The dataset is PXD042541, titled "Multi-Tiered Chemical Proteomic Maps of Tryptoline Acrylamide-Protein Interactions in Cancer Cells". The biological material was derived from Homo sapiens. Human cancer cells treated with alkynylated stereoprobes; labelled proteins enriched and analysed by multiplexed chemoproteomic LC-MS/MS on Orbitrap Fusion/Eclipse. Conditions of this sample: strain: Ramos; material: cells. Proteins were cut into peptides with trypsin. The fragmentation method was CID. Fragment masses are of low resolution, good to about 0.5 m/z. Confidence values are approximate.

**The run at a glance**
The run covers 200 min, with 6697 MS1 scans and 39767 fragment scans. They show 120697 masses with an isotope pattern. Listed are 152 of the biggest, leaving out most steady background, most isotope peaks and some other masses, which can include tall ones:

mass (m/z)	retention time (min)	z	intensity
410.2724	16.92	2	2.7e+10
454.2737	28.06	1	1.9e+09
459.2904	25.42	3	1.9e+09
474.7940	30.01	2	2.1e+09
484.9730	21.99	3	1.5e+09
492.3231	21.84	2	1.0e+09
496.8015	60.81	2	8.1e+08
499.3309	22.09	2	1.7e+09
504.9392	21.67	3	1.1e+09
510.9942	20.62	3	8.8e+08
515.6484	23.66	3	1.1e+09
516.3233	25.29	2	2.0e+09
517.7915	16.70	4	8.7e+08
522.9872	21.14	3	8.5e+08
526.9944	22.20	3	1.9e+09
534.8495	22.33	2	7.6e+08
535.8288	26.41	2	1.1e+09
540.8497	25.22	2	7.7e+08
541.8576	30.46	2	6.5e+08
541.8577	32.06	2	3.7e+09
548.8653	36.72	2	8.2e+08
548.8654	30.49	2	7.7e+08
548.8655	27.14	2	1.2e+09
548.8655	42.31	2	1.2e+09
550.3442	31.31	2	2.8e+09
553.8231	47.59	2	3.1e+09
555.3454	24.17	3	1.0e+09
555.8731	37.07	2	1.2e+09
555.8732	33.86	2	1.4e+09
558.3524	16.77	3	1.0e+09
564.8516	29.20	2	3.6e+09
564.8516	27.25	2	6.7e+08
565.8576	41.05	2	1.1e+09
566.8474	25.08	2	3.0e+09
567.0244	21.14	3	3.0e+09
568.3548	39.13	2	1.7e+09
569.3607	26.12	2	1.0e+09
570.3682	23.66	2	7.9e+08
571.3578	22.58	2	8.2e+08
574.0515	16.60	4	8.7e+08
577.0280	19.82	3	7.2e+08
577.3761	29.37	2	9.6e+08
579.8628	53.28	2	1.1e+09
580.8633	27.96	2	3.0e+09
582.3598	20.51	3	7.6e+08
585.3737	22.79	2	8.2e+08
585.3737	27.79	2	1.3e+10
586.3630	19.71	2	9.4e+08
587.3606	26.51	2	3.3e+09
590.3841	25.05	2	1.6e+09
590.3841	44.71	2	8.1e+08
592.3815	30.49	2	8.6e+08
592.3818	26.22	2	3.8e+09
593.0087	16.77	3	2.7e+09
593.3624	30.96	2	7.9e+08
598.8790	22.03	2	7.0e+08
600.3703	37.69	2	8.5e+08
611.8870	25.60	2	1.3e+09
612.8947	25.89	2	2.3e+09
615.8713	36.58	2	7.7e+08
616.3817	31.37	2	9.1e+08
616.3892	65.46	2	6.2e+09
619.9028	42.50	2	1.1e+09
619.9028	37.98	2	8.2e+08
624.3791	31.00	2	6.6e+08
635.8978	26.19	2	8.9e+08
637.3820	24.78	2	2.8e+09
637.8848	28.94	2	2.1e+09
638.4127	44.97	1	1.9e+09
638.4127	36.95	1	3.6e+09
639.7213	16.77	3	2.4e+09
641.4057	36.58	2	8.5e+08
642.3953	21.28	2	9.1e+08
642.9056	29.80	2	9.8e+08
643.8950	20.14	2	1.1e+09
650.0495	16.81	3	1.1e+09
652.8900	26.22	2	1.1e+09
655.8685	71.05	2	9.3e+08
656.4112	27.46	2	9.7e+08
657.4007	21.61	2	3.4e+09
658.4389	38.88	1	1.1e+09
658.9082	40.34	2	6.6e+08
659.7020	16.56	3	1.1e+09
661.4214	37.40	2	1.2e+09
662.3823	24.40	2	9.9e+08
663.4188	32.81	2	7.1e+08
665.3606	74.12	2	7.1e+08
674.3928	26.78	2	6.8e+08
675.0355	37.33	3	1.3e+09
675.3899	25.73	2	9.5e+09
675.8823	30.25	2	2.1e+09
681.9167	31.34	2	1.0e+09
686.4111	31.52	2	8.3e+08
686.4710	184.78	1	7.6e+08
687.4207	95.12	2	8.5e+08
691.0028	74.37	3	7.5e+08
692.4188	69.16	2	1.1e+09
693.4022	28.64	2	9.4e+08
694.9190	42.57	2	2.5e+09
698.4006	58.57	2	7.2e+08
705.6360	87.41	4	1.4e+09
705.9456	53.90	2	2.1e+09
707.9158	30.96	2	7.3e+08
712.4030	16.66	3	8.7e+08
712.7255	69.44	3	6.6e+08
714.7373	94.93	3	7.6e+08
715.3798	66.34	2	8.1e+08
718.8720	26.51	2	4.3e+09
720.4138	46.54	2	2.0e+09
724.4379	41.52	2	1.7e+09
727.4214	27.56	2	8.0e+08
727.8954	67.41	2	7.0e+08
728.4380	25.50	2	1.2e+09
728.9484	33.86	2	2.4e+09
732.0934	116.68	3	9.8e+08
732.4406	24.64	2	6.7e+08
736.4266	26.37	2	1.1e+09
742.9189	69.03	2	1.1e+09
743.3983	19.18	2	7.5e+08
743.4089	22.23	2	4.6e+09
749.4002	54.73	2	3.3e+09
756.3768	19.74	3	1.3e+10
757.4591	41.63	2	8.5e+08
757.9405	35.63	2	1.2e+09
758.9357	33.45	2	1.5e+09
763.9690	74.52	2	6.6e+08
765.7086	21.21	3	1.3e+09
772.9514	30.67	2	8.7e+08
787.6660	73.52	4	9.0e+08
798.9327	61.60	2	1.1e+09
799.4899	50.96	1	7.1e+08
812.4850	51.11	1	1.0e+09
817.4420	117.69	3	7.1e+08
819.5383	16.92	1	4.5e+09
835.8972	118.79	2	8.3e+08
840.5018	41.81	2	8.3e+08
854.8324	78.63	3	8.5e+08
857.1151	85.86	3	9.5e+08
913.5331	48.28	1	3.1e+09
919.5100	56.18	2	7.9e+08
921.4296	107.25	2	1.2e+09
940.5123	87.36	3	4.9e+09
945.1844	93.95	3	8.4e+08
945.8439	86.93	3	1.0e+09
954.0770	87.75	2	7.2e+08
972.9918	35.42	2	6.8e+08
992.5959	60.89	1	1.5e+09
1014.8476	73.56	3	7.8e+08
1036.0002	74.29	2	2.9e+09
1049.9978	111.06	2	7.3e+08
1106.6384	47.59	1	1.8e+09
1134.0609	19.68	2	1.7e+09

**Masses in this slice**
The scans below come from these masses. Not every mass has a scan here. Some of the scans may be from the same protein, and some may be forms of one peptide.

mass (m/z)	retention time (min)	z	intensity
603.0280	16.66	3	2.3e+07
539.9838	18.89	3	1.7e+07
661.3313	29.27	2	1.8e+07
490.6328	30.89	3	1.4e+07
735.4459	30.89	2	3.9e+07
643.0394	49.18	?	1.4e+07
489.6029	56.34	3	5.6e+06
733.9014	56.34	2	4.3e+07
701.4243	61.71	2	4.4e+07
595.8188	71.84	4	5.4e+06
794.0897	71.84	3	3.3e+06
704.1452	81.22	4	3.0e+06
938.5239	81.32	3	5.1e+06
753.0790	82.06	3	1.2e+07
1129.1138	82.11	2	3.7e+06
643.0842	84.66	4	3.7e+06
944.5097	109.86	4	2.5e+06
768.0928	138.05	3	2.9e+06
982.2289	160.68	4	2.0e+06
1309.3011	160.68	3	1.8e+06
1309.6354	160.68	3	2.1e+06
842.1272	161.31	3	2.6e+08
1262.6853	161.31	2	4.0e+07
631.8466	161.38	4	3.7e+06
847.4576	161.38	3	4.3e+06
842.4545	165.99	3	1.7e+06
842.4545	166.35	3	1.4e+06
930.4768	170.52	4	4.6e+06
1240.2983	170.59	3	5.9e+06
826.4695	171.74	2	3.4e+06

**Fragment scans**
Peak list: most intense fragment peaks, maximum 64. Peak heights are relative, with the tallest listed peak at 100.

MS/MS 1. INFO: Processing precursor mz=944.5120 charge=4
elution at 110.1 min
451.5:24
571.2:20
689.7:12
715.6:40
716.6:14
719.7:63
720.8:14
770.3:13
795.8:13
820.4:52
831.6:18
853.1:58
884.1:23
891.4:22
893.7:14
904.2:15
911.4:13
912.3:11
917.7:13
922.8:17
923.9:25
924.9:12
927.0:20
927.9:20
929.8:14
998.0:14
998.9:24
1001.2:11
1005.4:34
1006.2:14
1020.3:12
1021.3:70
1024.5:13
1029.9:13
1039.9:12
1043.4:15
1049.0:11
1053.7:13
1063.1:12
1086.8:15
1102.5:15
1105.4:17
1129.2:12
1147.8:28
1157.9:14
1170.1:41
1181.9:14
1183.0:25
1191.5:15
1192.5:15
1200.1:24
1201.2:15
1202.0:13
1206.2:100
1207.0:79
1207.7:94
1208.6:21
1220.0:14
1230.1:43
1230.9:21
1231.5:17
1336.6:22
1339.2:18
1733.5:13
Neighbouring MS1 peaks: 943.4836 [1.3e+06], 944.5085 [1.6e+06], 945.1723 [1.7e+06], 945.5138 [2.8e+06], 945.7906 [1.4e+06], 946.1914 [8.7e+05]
Ion assignments: 689.7 b4, 715.6 y7, 716.6 y7 isotope, 719.7 y14²⁺, 831.6 b6, 853.1 y21³⁺, 884.1 b11²⁺, 891.4 y17²⁺ or y22³⁺, 1005.4 y19²⁺, 1021.3 b23³⁺, 1029.9 y26³⁺, 1049.0 b14²⁺, 1086.8 b8-H2O, 1105.4 b15²⁺ or y28³⁺, 1170.1 b16²⁺, 1336.6 y22²⁺
Top candidate: [+304.2071]-SALIAALC[+57.0215]DK[+304.2071]DVETLEAPEGRPDSGVPSLR [strong]

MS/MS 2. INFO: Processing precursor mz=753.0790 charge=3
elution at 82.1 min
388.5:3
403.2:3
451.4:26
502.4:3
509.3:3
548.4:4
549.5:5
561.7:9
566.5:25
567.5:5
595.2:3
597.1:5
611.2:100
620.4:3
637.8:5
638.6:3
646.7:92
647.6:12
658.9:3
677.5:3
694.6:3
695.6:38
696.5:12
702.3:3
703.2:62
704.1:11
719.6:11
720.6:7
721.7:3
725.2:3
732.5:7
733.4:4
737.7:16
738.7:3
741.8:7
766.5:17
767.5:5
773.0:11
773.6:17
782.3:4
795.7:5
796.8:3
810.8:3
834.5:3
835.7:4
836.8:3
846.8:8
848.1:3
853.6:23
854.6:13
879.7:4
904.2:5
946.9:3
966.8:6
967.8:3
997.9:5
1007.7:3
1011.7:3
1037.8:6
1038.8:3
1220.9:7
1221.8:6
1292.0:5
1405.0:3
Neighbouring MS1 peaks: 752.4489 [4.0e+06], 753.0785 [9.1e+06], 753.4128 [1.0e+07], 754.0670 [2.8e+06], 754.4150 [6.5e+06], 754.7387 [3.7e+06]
Ion assignments: 451.4 y1, 561.7 b7²⁺, 566.5 y2, 567.5 y2 isotope, 611.2 b8²⁺, 646.7 b9²⁺, 677.5 y3-H2O, 695.6 y3, 696.5 y3 isotope, 703.2 b10²⁺, 719.6 b4, 737.7 b11-H2O²⁺, 766.5 y4, 767.5 y4 isotope, 773.0 b12-H2O²⁺, 782.3 b12²⁺, 835.7 y5-H2O, 853.6 y5, 854.6 y5 isotope, 879.7 b5, 904.2 b14²⁺, 966.8 y6, 967.8 y6 isotope, 1007.7 b6, 1037.8 y7, 1038.8 y7 isotope, 1220.9 b8, 1221.8 b8 isotope, 1292.0 b9, 1405.0 b10
Top candidate: [+304.2071]-MIAVC[+57.0215]QNVALSAEDK[+304.2071] [very strong]

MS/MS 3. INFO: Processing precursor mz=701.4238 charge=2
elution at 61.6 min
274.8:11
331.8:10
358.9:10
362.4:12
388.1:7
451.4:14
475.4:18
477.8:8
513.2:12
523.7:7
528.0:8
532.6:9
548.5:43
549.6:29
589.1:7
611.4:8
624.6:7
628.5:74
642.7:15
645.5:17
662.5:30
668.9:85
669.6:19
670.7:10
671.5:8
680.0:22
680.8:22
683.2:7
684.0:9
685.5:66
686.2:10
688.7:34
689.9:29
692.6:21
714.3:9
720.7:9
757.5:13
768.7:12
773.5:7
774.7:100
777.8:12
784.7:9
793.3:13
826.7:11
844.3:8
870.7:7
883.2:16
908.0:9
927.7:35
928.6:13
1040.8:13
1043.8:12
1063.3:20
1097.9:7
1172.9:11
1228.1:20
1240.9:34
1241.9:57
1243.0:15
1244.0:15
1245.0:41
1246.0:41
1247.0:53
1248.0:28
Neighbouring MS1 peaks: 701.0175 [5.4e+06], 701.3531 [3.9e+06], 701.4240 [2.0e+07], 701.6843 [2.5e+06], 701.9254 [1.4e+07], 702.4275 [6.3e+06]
Ion assignments: 362.4 b1, 475.4 b2, 532.6 b3, 611.4 y6-NH3, 628.5 y6, 645.5 b4, 692.6 parent-H2O²⁺, 757.5 y7, 774.7 b5, 870.7 y8, 927.7 y9, 928.6 y9 isotope, 1040.8 y10, 1043.8 b8, 1228.1 b10
Top candidate: [+304.2071]-GLGLEPTALAR [very strong]

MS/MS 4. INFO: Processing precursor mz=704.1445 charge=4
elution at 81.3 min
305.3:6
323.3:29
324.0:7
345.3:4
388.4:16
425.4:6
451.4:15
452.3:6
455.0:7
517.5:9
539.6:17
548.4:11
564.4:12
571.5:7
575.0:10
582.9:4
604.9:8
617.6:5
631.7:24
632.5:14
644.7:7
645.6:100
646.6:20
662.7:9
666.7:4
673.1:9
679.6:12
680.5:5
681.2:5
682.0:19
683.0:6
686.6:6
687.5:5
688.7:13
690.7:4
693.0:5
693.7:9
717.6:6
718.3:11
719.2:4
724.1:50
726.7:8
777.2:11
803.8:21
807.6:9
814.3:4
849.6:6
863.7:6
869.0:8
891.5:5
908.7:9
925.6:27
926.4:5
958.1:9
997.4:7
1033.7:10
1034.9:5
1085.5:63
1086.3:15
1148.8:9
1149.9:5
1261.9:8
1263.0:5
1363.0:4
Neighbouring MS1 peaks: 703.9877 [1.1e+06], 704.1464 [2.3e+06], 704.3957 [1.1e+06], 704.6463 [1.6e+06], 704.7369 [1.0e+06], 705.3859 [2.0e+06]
Ion assignments: 323.3 y3²⁺, 451.4 y1, 452.3 y1 isotope, 517.5 b8²⁺, 539.6 y4²⁺, 548.4 y2, 575.0 b9²⁺, 604.9 y5²⁺, 631.7 b10²⁺, 645.6 y3, 646.6 y3 isotope, 662.7 y6²⁺, 673.1 b11-H2O²⁺, 682.0 b11²⁺, 777.2 y8²⁺, 803.8 b13²⁺, 863.7 b6, 869.0 b14²⁺, 1033.7 b8, 1085.5 b15²⁺, 1148.8 b9, 1149.9 b9 isotope, 1261.9 b10, 1263.0 b10 isotope, 1363.0 b11
Top candidate: [+304.2071]-SLGGDEGLDITQDMK[+304.2071]PPK[+304.2071] [very strong]

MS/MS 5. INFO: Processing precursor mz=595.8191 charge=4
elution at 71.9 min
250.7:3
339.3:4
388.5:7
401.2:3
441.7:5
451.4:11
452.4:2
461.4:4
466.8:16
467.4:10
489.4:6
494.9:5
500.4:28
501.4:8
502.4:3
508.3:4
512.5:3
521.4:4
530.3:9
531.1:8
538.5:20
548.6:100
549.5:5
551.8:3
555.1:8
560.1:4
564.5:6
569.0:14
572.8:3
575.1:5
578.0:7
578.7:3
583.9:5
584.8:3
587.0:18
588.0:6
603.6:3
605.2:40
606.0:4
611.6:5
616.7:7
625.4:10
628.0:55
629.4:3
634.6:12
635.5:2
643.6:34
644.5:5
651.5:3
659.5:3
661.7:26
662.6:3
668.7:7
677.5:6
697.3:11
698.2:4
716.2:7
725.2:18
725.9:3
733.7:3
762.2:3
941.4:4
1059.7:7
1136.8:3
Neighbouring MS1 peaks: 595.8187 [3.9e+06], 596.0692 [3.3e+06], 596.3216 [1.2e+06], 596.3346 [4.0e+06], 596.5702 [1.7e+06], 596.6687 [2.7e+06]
Ion assignments: 466.8 y5²⁺, 494.9 b9²⁺, 500.4 y4, 501.4 y4 isotope, 530.3 b10²⁺, 548.6 y6²⁺, 587.0 b11²⁺, 605.2 y7²⁺, 628.0 b14³⁺, 634.6 b12-H2O²⁺, 643.6 b12²⁺, 661.7 y8²⁺, 697.3 y9²⁺, 725.2 b13²⁺
Top candidate: DSHTSVTMEALLYK[+304.2071]PIDR [very strong]

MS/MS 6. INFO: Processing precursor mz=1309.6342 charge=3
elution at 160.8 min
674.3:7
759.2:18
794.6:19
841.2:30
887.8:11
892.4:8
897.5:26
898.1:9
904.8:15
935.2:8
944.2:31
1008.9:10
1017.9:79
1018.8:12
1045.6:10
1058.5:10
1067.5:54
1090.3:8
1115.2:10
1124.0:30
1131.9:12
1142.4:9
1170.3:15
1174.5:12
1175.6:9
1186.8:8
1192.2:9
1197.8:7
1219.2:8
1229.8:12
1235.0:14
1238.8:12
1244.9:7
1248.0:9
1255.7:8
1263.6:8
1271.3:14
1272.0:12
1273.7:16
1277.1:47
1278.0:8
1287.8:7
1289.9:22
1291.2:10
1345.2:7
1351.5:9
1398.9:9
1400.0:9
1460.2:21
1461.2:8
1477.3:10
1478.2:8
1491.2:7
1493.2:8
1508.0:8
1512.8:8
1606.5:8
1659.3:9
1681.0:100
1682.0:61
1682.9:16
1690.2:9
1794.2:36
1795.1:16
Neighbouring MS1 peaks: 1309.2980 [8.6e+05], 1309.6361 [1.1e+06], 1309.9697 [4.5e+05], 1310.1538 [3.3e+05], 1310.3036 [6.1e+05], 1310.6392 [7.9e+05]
Ion assignments: 841.2 y15²⁺, 887.8 b6-NH3, 892.4 y7, 904.8 b6, 1017.9 b7, 1018.8 b7 isotope, 1067.5 b19²⁺, 1170.3 y21²⁺, 1238.8 y11, 1512.8 y13, 1681.0 y15, 1682.0 y15 isotope, 1794.2 y16, 1795.1 y16 isotope
Top candidate: [+304.2071]-DQTAALLN[+0.9840]SAGLGAADLFVLPANC[+57.0215]GSSDGC[+57.0215]EELER [weak] / [+304.2071]-DQTAALLNSAGLGAADLFVLPAN[+0.9840]C[+57.0215]GSSDGC[+57.0215]EELER [very weak] / [+304.2071]-DQTAALLNSAGLGAADLFVLPANC[+57.0215]GSSDGC[+57.0215]EELER at M+1 [very weak] / [+304.2071]-DQ[+0.9840]TAALLNSAGLGAADLFVLPANC[+57.0215]GSSDGC[+57.0215]EELER [very weak]

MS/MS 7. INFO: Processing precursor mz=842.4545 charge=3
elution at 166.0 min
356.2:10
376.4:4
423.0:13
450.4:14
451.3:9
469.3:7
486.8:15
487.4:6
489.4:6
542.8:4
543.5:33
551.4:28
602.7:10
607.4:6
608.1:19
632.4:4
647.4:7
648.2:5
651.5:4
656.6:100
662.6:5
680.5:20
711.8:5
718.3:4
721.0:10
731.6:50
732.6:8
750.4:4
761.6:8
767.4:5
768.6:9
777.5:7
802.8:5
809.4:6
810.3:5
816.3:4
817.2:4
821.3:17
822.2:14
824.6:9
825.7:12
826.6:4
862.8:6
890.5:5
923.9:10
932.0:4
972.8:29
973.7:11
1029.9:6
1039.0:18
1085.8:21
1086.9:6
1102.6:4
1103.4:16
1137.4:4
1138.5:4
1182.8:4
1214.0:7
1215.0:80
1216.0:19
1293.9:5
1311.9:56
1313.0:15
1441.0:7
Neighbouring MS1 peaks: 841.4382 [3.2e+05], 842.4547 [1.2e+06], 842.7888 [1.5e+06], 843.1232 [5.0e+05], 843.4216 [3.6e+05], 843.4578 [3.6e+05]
Ion assignments: -
Top candidate: unidentified

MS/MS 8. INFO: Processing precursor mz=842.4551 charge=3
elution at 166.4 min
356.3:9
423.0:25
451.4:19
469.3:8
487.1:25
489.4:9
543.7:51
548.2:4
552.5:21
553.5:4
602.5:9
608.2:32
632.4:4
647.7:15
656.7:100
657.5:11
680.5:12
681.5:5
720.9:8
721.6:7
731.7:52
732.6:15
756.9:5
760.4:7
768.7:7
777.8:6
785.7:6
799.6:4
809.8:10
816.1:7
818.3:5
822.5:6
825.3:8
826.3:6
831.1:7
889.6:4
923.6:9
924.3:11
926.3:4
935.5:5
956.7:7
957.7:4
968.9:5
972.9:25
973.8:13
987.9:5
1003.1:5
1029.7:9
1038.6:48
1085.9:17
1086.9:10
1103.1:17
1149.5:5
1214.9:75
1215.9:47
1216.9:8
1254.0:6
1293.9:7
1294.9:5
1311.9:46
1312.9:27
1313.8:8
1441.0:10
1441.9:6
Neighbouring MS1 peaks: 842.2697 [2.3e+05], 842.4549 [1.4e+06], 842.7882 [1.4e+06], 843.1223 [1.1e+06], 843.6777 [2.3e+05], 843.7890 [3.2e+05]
Ion assignments: 451.4 y3, 487.1 b6²⁺, 489.4 b2, 543.7 y8²⁺ or b7²⁺, 552.5 y4, 553.5 y4 isotope, 602.5 b3, 608.2 y9²⁺, 647.7 b9-H2O²⁺ or y10-H2O²⁺, 656.7 y10²⁺ or b9²⁺, 680.5 y5, 681.5 y5 isotope, 720.9 y11²⁺ or b10²⁺, 731.7 b4, 732.6 b4 isotope, 768.7 y12-H2O²⁺, 777.8 y12²⁺, 785.7 b11²⁺, 923.6 b13²⁺, 956.7 y7, 957.7 y7 isotope, 972.9 b6, 973.8 b6 isotope, 987.9 b14²⁺, 1085.9 b7, 1086.9 b7 isotope, 1214.9 b8, 1215.9 b8 isotope, 1311.9 b9, 1312.9 b9 isotope, 1441.0 b10, 1441.9 b10 isotope
Top candidate: [+304.2071]-ALLELQLEPEELYQTFQ[+0.9840]R [weak] / [+304.2071]-ALLELQLEPEELYQ[+0.9840]TFQR [weak]

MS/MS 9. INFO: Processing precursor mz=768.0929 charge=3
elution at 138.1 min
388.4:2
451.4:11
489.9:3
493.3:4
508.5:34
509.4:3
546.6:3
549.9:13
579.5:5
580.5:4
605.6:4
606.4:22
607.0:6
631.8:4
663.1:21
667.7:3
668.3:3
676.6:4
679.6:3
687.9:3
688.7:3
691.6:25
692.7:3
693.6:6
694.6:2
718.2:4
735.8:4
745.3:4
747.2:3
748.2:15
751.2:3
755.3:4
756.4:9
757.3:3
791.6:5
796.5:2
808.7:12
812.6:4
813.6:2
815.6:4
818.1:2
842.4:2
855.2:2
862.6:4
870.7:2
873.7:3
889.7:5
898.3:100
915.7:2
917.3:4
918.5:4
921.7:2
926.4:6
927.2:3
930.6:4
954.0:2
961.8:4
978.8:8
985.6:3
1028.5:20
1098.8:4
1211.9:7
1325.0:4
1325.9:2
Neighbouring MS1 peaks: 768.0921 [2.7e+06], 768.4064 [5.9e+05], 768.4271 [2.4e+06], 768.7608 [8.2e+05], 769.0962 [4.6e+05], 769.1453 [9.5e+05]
Ion assignments: 451.4 y1, 489.9 y7²⁺, 508.5 y2, 509.4 y2 isotope, 546.6 y8²⁺, 549.9 b6²⁺, 579.5 y3, 606.4 b7²⁺, 663.1 b8²⁺, 691.6 b9²⁺, 693.6 y4, 694.6 y4 isotope, 748.2 b10²⁺, 791.6 y5-NH3, 808.7 y5, 898.3 b13²⁺, 921.7 y6, 978.8 y7, 985.6 b5, 1098.8 b6, 1211.9 b7, 1325.0 b8, 1325.9 b8 isotope
Top candidate: [+304.2071]-DEYC[+57.0215]ILILGLDNAGK[+304.2071] [very strong]

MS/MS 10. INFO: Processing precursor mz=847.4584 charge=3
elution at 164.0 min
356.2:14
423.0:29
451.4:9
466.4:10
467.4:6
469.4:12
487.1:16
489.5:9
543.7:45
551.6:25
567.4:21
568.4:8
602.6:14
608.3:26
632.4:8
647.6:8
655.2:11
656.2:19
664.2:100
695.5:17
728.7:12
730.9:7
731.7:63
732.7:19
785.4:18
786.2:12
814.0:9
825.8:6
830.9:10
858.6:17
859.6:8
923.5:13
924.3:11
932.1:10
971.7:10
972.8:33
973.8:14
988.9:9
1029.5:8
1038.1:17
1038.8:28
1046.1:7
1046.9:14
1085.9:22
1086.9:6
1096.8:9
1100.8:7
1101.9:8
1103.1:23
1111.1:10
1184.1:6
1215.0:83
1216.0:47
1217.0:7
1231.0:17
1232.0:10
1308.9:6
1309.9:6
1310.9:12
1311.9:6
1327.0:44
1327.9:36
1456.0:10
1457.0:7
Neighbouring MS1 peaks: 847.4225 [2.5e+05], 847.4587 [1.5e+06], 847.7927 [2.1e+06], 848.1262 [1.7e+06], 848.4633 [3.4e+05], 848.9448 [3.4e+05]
Ion assignments: -
Top candidate: not identified

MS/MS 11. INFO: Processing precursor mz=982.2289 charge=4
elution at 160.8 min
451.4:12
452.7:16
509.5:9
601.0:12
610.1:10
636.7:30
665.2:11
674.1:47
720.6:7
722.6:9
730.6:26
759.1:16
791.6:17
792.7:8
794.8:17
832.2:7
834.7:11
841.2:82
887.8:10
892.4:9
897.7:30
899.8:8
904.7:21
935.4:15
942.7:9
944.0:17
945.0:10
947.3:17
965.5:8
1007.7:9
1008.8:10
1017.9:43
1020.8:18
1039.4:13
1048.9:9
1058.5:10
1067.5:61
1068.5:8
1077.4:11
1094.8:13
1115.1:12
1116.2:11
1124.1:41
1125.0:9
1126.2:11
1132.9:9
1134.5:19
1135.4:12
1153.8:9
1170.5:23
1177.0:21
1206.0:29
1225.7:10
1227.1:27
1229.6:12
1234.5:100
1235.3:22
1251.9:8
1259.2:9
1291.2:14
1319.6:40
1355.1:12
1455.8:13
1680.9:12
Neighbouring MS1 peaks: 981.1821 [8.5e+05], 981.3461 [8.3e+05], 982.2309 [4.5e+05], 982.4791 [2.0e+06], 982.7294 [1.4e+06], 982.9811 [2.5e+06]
Ion assignments: 674.1 b11²⁺, 720.6 b4, 791.6 b5, 792.7 b5 isotope, 832.2 y15-H2O²⁺, 841.2 y15²⁺, 887.8 b16²⁺ or b6-NH3, 892.4 y7, 897.7 y16²⁺, 904.7 b6, 935.4 b17-H2O²⁺, 947.3 y17²⁺, 1007.7 y8, 1008.8 b18-H2O²⁺, 1017.9 b18²⁺ or b7, 1020.8 y18²⁺, 1058.5 b19-H2O²⁺, 1067.5 b19²⁺, 1077.4 y19²⁺, 1094.8 y9, 1124.1 b20²⁺, 1170.5 y21²⁺, 1206.0 y22²⁺, 1234.5 y23²⁺, 1680.9 y15
Top candidate: [+304.2071]-DQTAALLNSAGLGAADLFVLPANC[+57.0215]GSSDGC[+57.0215]EELER [very strong]

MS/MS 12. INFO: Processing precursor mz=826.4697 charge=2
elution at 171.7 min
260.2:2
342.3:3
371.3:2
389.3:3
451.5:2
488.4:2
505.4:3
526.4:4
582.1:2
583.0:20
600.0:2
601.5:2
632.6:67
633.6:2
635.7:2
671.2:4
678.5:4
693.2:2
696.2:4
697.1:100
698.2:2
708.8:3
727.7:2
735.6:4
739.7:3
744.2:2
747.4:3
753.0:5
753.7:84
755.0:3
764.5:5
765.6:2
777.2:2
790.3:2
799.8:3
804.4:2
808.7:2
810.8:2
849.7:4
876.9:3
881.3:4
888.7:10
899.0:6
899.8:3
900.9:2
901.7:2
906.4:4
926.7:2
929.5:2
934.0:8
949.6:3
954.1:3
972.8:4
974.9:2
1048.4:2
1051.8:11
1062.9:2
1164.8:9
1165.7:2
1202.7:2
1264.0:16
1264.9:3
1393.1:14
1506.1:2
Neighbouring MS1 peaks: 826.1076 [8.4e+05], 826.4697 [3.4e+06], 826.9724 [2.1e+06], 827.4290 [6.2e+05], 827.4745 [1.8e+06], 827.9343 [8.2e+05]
Ion assignments: 260.2 y2, 389.3 y3, 488.4 y4, 601.5 y5, 678.5 b3, 764.5 y6, 765.6 y6 isotope, 888.7 b5, 974.9 y8, 1051.8 b6, 1164.8 b7, 1165.7 b7 isotope, 1264.0 b8, 1264.9 b8 isotope, 1393.1 b9, 1506.1 b10
Top candidate: [+304.2071]-LMEPIYLVEIQ [very strong]

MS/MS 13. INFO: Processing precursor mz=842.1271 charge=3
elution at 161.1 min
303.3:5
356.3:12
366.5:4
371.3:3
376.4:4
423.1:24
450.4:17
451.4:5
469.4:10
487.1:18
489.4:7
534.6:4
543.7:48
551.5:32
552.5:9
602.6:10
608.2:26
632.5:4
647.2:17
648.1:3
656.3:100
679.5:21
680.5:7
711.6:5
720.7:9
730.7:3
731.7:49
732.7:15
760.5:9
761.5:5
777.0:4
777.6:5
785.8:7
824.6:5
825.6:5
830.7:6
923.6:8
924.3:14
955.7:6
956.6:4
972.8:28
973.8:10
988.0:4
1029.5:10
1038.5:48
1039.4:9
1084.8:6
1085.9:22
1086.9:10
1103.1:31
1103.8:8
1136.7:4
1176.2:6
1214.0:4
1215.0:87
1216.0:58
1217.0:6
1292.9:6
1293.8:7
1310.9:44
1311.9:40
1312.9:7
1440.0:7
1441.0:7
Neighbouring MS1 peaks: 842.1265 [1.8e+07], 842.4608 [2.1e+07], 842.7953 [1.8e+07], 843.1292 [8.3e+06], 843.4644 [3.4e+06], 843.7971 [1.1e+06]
Ion assignments: 303.3 y2, 376.4 b1, 423.1 b5²⁺, 450.4 y3, 451.4 y3 isotope, 487.1 b6²⁺, 489.4 b2, 543.7 b7²⁺, 551.5 y4, 552.5 y4 isotope, 602.6 b3, 608.2 b8²⁺, 656.3 y10²⁺, 679.5 y5, 680.5 y5 isotope, 720.7 y11²⁺, 731.7 b4, 732.7 b4 isotope, 785.8 b11²⁺, 824.6 y6-H2O, 825.6 y6-NH3, 923.6 b13²⁺, 972.8 b6, 973.8 b6 isotope, 1029.5 b15-H2O²⁺, 1038.5 b15²⁺, 1084.8 y8, 1085.9 b7, 1086.9 b7 isotope, 1215.0 b8, 1216.0 b8 isotope, 1310.9 y10, 1441.0 b10
Top candidate: [+304.2071]-ALLELQLEPEELYQTFQR [very strong]

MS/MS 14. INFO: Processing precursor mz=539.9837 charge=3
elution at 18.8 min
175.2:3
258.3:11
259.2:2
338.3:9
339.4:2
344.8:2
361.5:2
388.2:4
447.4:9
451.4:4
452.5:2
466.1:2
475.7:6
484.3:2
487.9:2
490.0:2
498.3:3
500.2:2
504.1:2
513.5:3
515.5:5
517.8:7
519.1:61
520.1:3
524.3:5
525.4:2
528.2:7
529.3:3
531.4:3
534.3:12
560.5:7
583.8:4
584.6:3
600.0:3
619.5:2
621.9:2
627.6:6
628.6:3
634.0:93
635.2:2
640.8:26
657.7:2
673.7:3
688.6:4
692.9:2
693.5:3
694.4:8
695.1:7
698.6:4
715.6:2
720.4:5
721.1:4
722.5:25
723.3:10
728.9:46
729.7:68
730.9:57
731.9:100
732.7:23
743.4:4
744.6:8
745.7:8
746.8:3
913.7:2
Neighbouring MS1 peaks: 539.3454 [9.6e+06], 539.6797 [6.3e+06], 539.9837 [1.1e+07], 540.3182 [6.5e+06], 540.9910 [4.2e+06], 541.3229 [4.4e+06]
Ion assignments: 175.2 y1, 258.3 y4²⁺, 447.4 b2, 534.3 parent-H2O³⁺, 621.9 y11²⁺, 722.5 b11²⁺
Top candidate: [+304.2071]-AALQSQAEALRR [strong]

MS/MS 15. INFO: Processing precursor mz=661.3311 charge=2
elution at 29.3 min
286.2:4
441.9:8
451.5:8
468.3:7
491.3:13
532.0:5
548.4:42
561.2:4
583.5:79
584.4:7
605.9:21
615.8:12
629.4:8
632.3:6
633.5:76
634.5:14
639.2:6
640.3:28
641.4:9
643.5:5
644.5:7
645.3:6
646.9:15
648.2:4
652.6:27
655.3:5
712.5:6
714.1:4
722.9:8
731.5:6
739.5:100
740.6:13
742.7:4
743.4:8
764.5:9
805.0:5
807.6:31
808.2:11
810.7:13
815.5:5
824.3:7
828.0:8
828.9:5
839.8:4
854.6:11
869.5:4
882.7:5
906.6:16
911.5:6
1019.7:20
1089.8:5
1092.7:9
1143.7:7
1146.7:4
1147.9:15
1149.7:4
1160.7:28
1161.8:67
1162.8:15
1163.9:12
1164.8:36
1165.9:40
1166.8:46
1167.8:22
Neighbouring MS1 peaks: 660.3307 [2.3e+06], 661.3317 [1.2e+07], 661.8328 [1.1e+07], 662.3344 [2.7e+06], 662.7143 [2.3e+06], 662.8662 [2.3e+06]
Ion assignments: 468.3 b1, 583.5 b2, 584.4 b2 isotope, 652.6 parent-H2O²⁺, 739.5 y5, 740.6 y5 isotope, 743.4 b3, 854.6 y6, 906.6 b4, 1019.7 b5
Top candidate: [+304.2071]-YDC[+57.0215]YLQR [strong]

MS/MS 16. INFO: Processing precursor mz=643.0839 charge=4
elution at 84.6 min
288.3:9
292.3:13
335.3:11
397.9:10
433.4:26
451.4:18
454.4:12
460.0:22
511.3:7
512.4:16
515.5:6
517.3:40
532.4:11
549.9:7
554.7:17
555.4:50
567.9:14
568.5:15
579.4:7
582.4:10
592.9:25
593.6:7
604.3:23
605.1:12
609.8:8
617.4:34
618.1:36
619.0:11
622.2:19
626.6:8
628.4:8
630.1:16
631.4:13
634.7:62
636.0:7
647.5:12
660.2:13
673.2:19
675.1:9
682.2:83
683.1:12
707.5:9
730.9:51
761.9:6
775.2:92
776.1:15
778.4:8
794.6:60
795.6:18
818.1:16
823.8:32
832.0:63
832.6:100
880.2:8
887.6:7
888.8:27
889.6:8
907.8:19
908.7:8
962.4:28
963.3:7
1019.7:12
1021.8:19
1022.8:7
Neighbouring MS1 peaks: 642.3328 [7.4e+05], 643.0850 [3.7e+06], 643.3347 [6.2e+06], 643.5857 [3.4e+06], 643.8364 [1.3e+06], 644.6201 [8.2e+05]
Ion assignments: 288.3 y2, 433.4 b1, 460.0 y7²⁺, 515.5 b2-NH3, 517.3 y12³⁺ or y8²⁺, 532.4 b2, 555.4 y13³⁺, 567.9 y9²⁺, 617.4 y10²⁺, 647.5 b3, 682.2 y11²⁺, 775.2 y12²⁺, 794.6 b4, 795.6 b4 isotope, 832.0 y13²⁺, 888.8 y14²⁺, 907.8 b5, 908.7 b5 isotope, 962.4 y15²⁺, 1019.7 y16²⁺, 1021.8 b6, 1022.8 b6 isotope
Top candidate: [+304.2071]-QVDFLNWEVTDHNLHELR [very strong]

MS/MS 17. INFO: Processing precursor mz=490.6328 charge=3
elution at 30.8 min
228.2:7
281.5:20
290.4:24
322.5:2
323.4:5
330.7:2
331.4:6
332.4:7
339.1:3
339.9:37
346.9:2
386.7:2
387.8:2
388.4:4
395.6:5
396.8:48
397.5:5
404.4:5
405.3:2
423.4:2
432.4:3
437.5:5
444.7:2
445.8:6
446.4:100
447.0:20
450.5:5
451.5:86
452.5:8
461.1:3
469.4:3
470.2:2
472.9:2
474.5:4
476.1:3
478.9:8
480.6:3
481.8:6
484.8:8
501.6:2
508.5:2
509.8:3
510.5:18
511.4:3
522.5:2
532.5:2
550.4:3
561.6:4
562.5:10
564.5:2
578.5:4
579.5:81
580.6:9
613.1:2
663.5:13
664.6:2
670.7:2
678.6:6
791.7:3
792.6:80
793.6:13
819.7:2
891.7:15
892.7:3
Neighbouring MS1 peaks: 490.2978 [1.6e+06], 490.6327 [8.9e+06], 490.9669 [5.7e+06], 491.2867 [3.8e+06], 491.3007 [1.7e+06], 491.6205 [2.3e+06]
Ion assignments: 290.4 y2²⁺, 332.4 b4²⁺, 339.9 y3²⁺, 396.8 b5²⁺, 404.4 y4²⁺, 446.4 b6²⁺, 451.5 y1, 452.5 y1 isotope, 461.1 y5²⁺, 484.8 parent-H2O³⁺, 510.5 b7²⁺, 532.5 b3-H2O, 550.4 b3, 562.5 y2-NH3, 579.5 y2, 580.6 y2 isotope, 663.5 b4, 664.6 b4 isotope, 678.6 y3, 792.6 b5, 793.6 b5 isotope, 891.7 b6, 892.7 b6 isotope
Top candidate: [+304.2071]-ASSLEVQK[+304.2071] [very strong]

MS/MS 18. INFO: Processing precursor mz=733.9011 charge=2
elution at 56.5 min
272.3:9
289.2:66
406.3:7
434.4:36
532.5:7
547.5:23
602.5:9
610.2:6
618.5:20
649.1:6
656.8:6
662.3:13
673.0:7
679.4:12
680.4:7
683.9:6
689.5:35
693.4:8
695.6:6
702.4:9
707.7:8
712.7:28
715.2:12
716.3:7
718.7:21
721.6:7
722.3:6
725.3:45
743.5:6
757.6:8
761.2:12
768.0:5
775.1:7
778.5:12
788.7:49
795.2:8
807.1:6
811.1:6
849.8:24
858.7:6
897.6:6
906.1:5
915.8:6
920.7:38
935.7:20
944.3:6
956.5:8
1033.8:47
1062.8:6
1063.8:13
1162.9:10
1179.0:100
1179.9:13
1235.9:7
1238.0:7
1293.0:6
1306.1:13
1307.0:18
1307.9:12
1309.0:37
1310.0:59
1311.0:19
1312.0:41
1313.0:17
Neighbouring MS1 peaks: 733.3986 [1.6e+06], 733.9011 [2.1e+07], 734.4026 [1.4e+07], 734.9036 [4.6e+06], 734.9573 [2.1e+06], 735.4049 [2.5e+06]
Ion assignments: 272.3 y2-NH3, 289.2 y2, 406.3 a1, 434.4 b1, 532.5 y4, 547.5 b2, 618.5 b3, 679.4 y5, 680.4 y5 isotope, 689.5 b4, 725.3 parent-H2O²⁺, 778.5 y6, 788.7 b5, 849.8 y7, 920.7 y8, 935.7 b6, 1033.8 y9, 1063.8 b7, 1179.0 b8, 1179.9 b8 isotope, 1293.0 b9
Top candidate: [+304.2071]-EIAAVFQDNR [very strong]

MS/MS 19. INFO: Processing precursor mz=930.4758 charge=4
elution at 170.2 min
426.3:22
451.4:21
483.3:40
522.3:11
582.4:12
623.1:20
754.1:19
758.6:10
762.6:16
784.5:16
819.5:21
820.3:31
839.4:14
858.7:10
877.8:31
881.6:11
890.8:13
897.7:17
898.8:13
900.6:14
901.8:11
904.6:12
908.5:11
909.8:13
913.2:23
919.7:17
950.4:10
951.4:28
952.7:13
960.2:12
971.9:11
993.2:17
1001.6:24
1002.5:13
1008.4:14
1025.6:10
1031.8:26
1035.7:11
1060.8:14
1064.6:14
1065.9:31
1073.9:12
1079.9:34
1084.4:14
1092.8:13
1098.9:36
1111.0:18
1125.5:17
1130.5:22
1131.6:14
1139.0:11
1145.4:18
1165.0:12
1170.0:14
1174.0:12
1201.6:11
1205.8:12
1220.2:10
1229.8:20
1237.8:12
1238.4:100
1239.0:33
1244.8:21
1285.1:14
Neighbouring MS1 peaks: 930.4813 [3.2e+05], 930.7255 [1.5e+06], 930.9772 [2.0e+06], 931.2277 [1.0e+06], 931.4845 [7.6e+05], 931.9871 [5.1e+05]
Ion assignments: 426.3 y4, 483.3 y5, 582.4 y6, 623.1 y12²⁺, 784.5 y8, 820.3 b13²⁺, 877.8 b14²⁺, 897.7 y9, 951.4 b15²⁺, 1001.6 b16²⁺, 1060.8 y10, 1065.9 b17²⁺, 1130.5 b18²⁺, 1174.0 b19²⁺, 1238.4 b20²⁺, 1244.8 y12
Top candidate: [+304.2071]-ILHTLLASGEDALDFTQESEPSYISDVGPPGR [strong]

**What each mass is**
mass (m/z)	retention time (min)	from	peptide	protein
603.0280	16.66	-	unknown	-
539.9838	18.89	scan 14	[+304.2071]-AALQSQAEALRR	IRGQ
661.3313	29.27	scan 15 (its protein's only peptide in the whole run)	[+304.2071]-YDC[+57.0215]YLQR	FBXO5 (rests on one peptide)
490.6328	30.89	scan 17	[+304.2071]-ASSLEVQK[+304.2071]	CIP2A
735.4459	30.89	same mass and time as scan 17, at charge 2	[+304.2071]-ASSLEVQK[+304.2071]	CIP2A
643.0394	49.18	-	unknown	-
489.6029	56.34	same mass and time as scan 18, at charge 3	[+304.2071]-EIAAVFQDNR	MRPL10
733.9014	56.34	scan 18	[+304.2071]-EIAAVFQDNR	MRPL10
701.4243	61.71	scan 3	[+304.2071]-GLGLEPTALAR	IRGQ
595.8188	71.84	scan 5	DSHTSVTMEALLYK[+304.2071]PIDR	ABR
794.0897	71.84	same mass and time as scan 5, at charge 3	DSHTSVTMEALLYK[+304.2071]PIDR	ABR
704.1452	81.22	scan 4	[+304.2071]-SLGGDEGLDITQDMK[+304.2071]PPK[+304.2071]	GINS1
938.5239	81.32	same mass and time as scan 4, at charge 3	[+304.2071]-SLGGDEGLDITQDMK[+304.2071]PPK[+304.2071]	GINS1
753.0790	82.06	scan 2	[+304.2071]-MIAVC[+57.0215]QNVALSAEDK[+304.2071]	MRPL10
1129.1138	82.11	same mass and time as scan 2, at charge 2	[+304.2071]-MIAVC[+57.0215]QNVALSAEDK[+304.2071]	MRPL10
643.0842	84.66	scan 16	[+304.2071]-QVDFLNWEVTDHNLHELR	IMP3
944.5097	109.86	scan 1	[+304.2071]-SALIAALC[+57.0215]DK[+304.2071]DVETLEAPEGRPDSGVPSLR	IRGQ
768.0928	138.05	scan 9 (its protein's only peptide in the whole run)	[+304.2071]-DEYC[+57.0215]ILILGLDNAGK[+304.2071]	ARFRP1 (rests on one peptide)
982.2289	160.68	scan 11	[+304.2071]-DQTAALLNSAGLGAADLFVLPANC[+57.0215]GSSDGC[+57.0215]EELER	IRGQ
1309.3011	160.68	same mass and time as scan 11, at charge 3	[+304.2071]-DQTAALLNSAGLGAADLFVLPANC[+57.0215]GSSDGC[+57.0215]EELER	IRGQ
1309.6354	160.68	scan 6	[+304.2071]-DQTAALLN[+0.9840]SAGLGAADLFVLPANC[+57.0215]GSSDGC[+57.0215]EELER (uncertain)	IRGQ
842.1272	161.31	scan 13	[+304.2071]-ALLELQLEPEELYQTFQR	EEF2
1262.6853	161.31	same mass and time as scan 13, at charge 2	[+304.2071]-ALLELQLEPEELYQTFQR	EEF2
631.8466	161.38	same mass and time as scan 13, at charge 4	[+304.2071]-ALLELQLEPEELYQTFQR	EEF2
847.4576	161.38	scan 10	unknown	-
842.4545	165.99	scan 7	unknown	-
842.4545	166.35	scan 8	[+304.2071]-ALLELQLEPEELYQTFQ[+0.9840]R (site uncertain)	EEF2
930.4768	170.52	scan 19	[+304.2071]-ILHTLLASGEDALDFTQESEPSYISDVGPPGR	NUP93
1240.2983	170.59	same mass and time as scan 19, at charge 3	[+304.2071]-ILHTLLASGEDALDFTQESEPSYISDVGPPGR	NUP93
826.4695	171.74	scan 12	[+304.2071]-LMEPIYLVEIQ	EEF2

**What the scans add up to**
- Scans 1, 3, 6, 11 and 14: 4 peptides of Immunity-related GTPase family Q protein (IRGQ, Q8WZA9). These scans cover residues 21-50, 129-163, 166-177 and 519-529 of its 623 residues.
- Scans 2 and 18: 2 peptides of Large ribosomal subunit protein uL10m (MRPL10, Q7Z7H8). These scans cover residues 85-109 of its 261 residues.
- Scans 8, 12 and 13: 2 peptides of Elongation factor 2 (EEF2, P13639). These scans cover residues 163-180 and 740-750 of its 858 residues.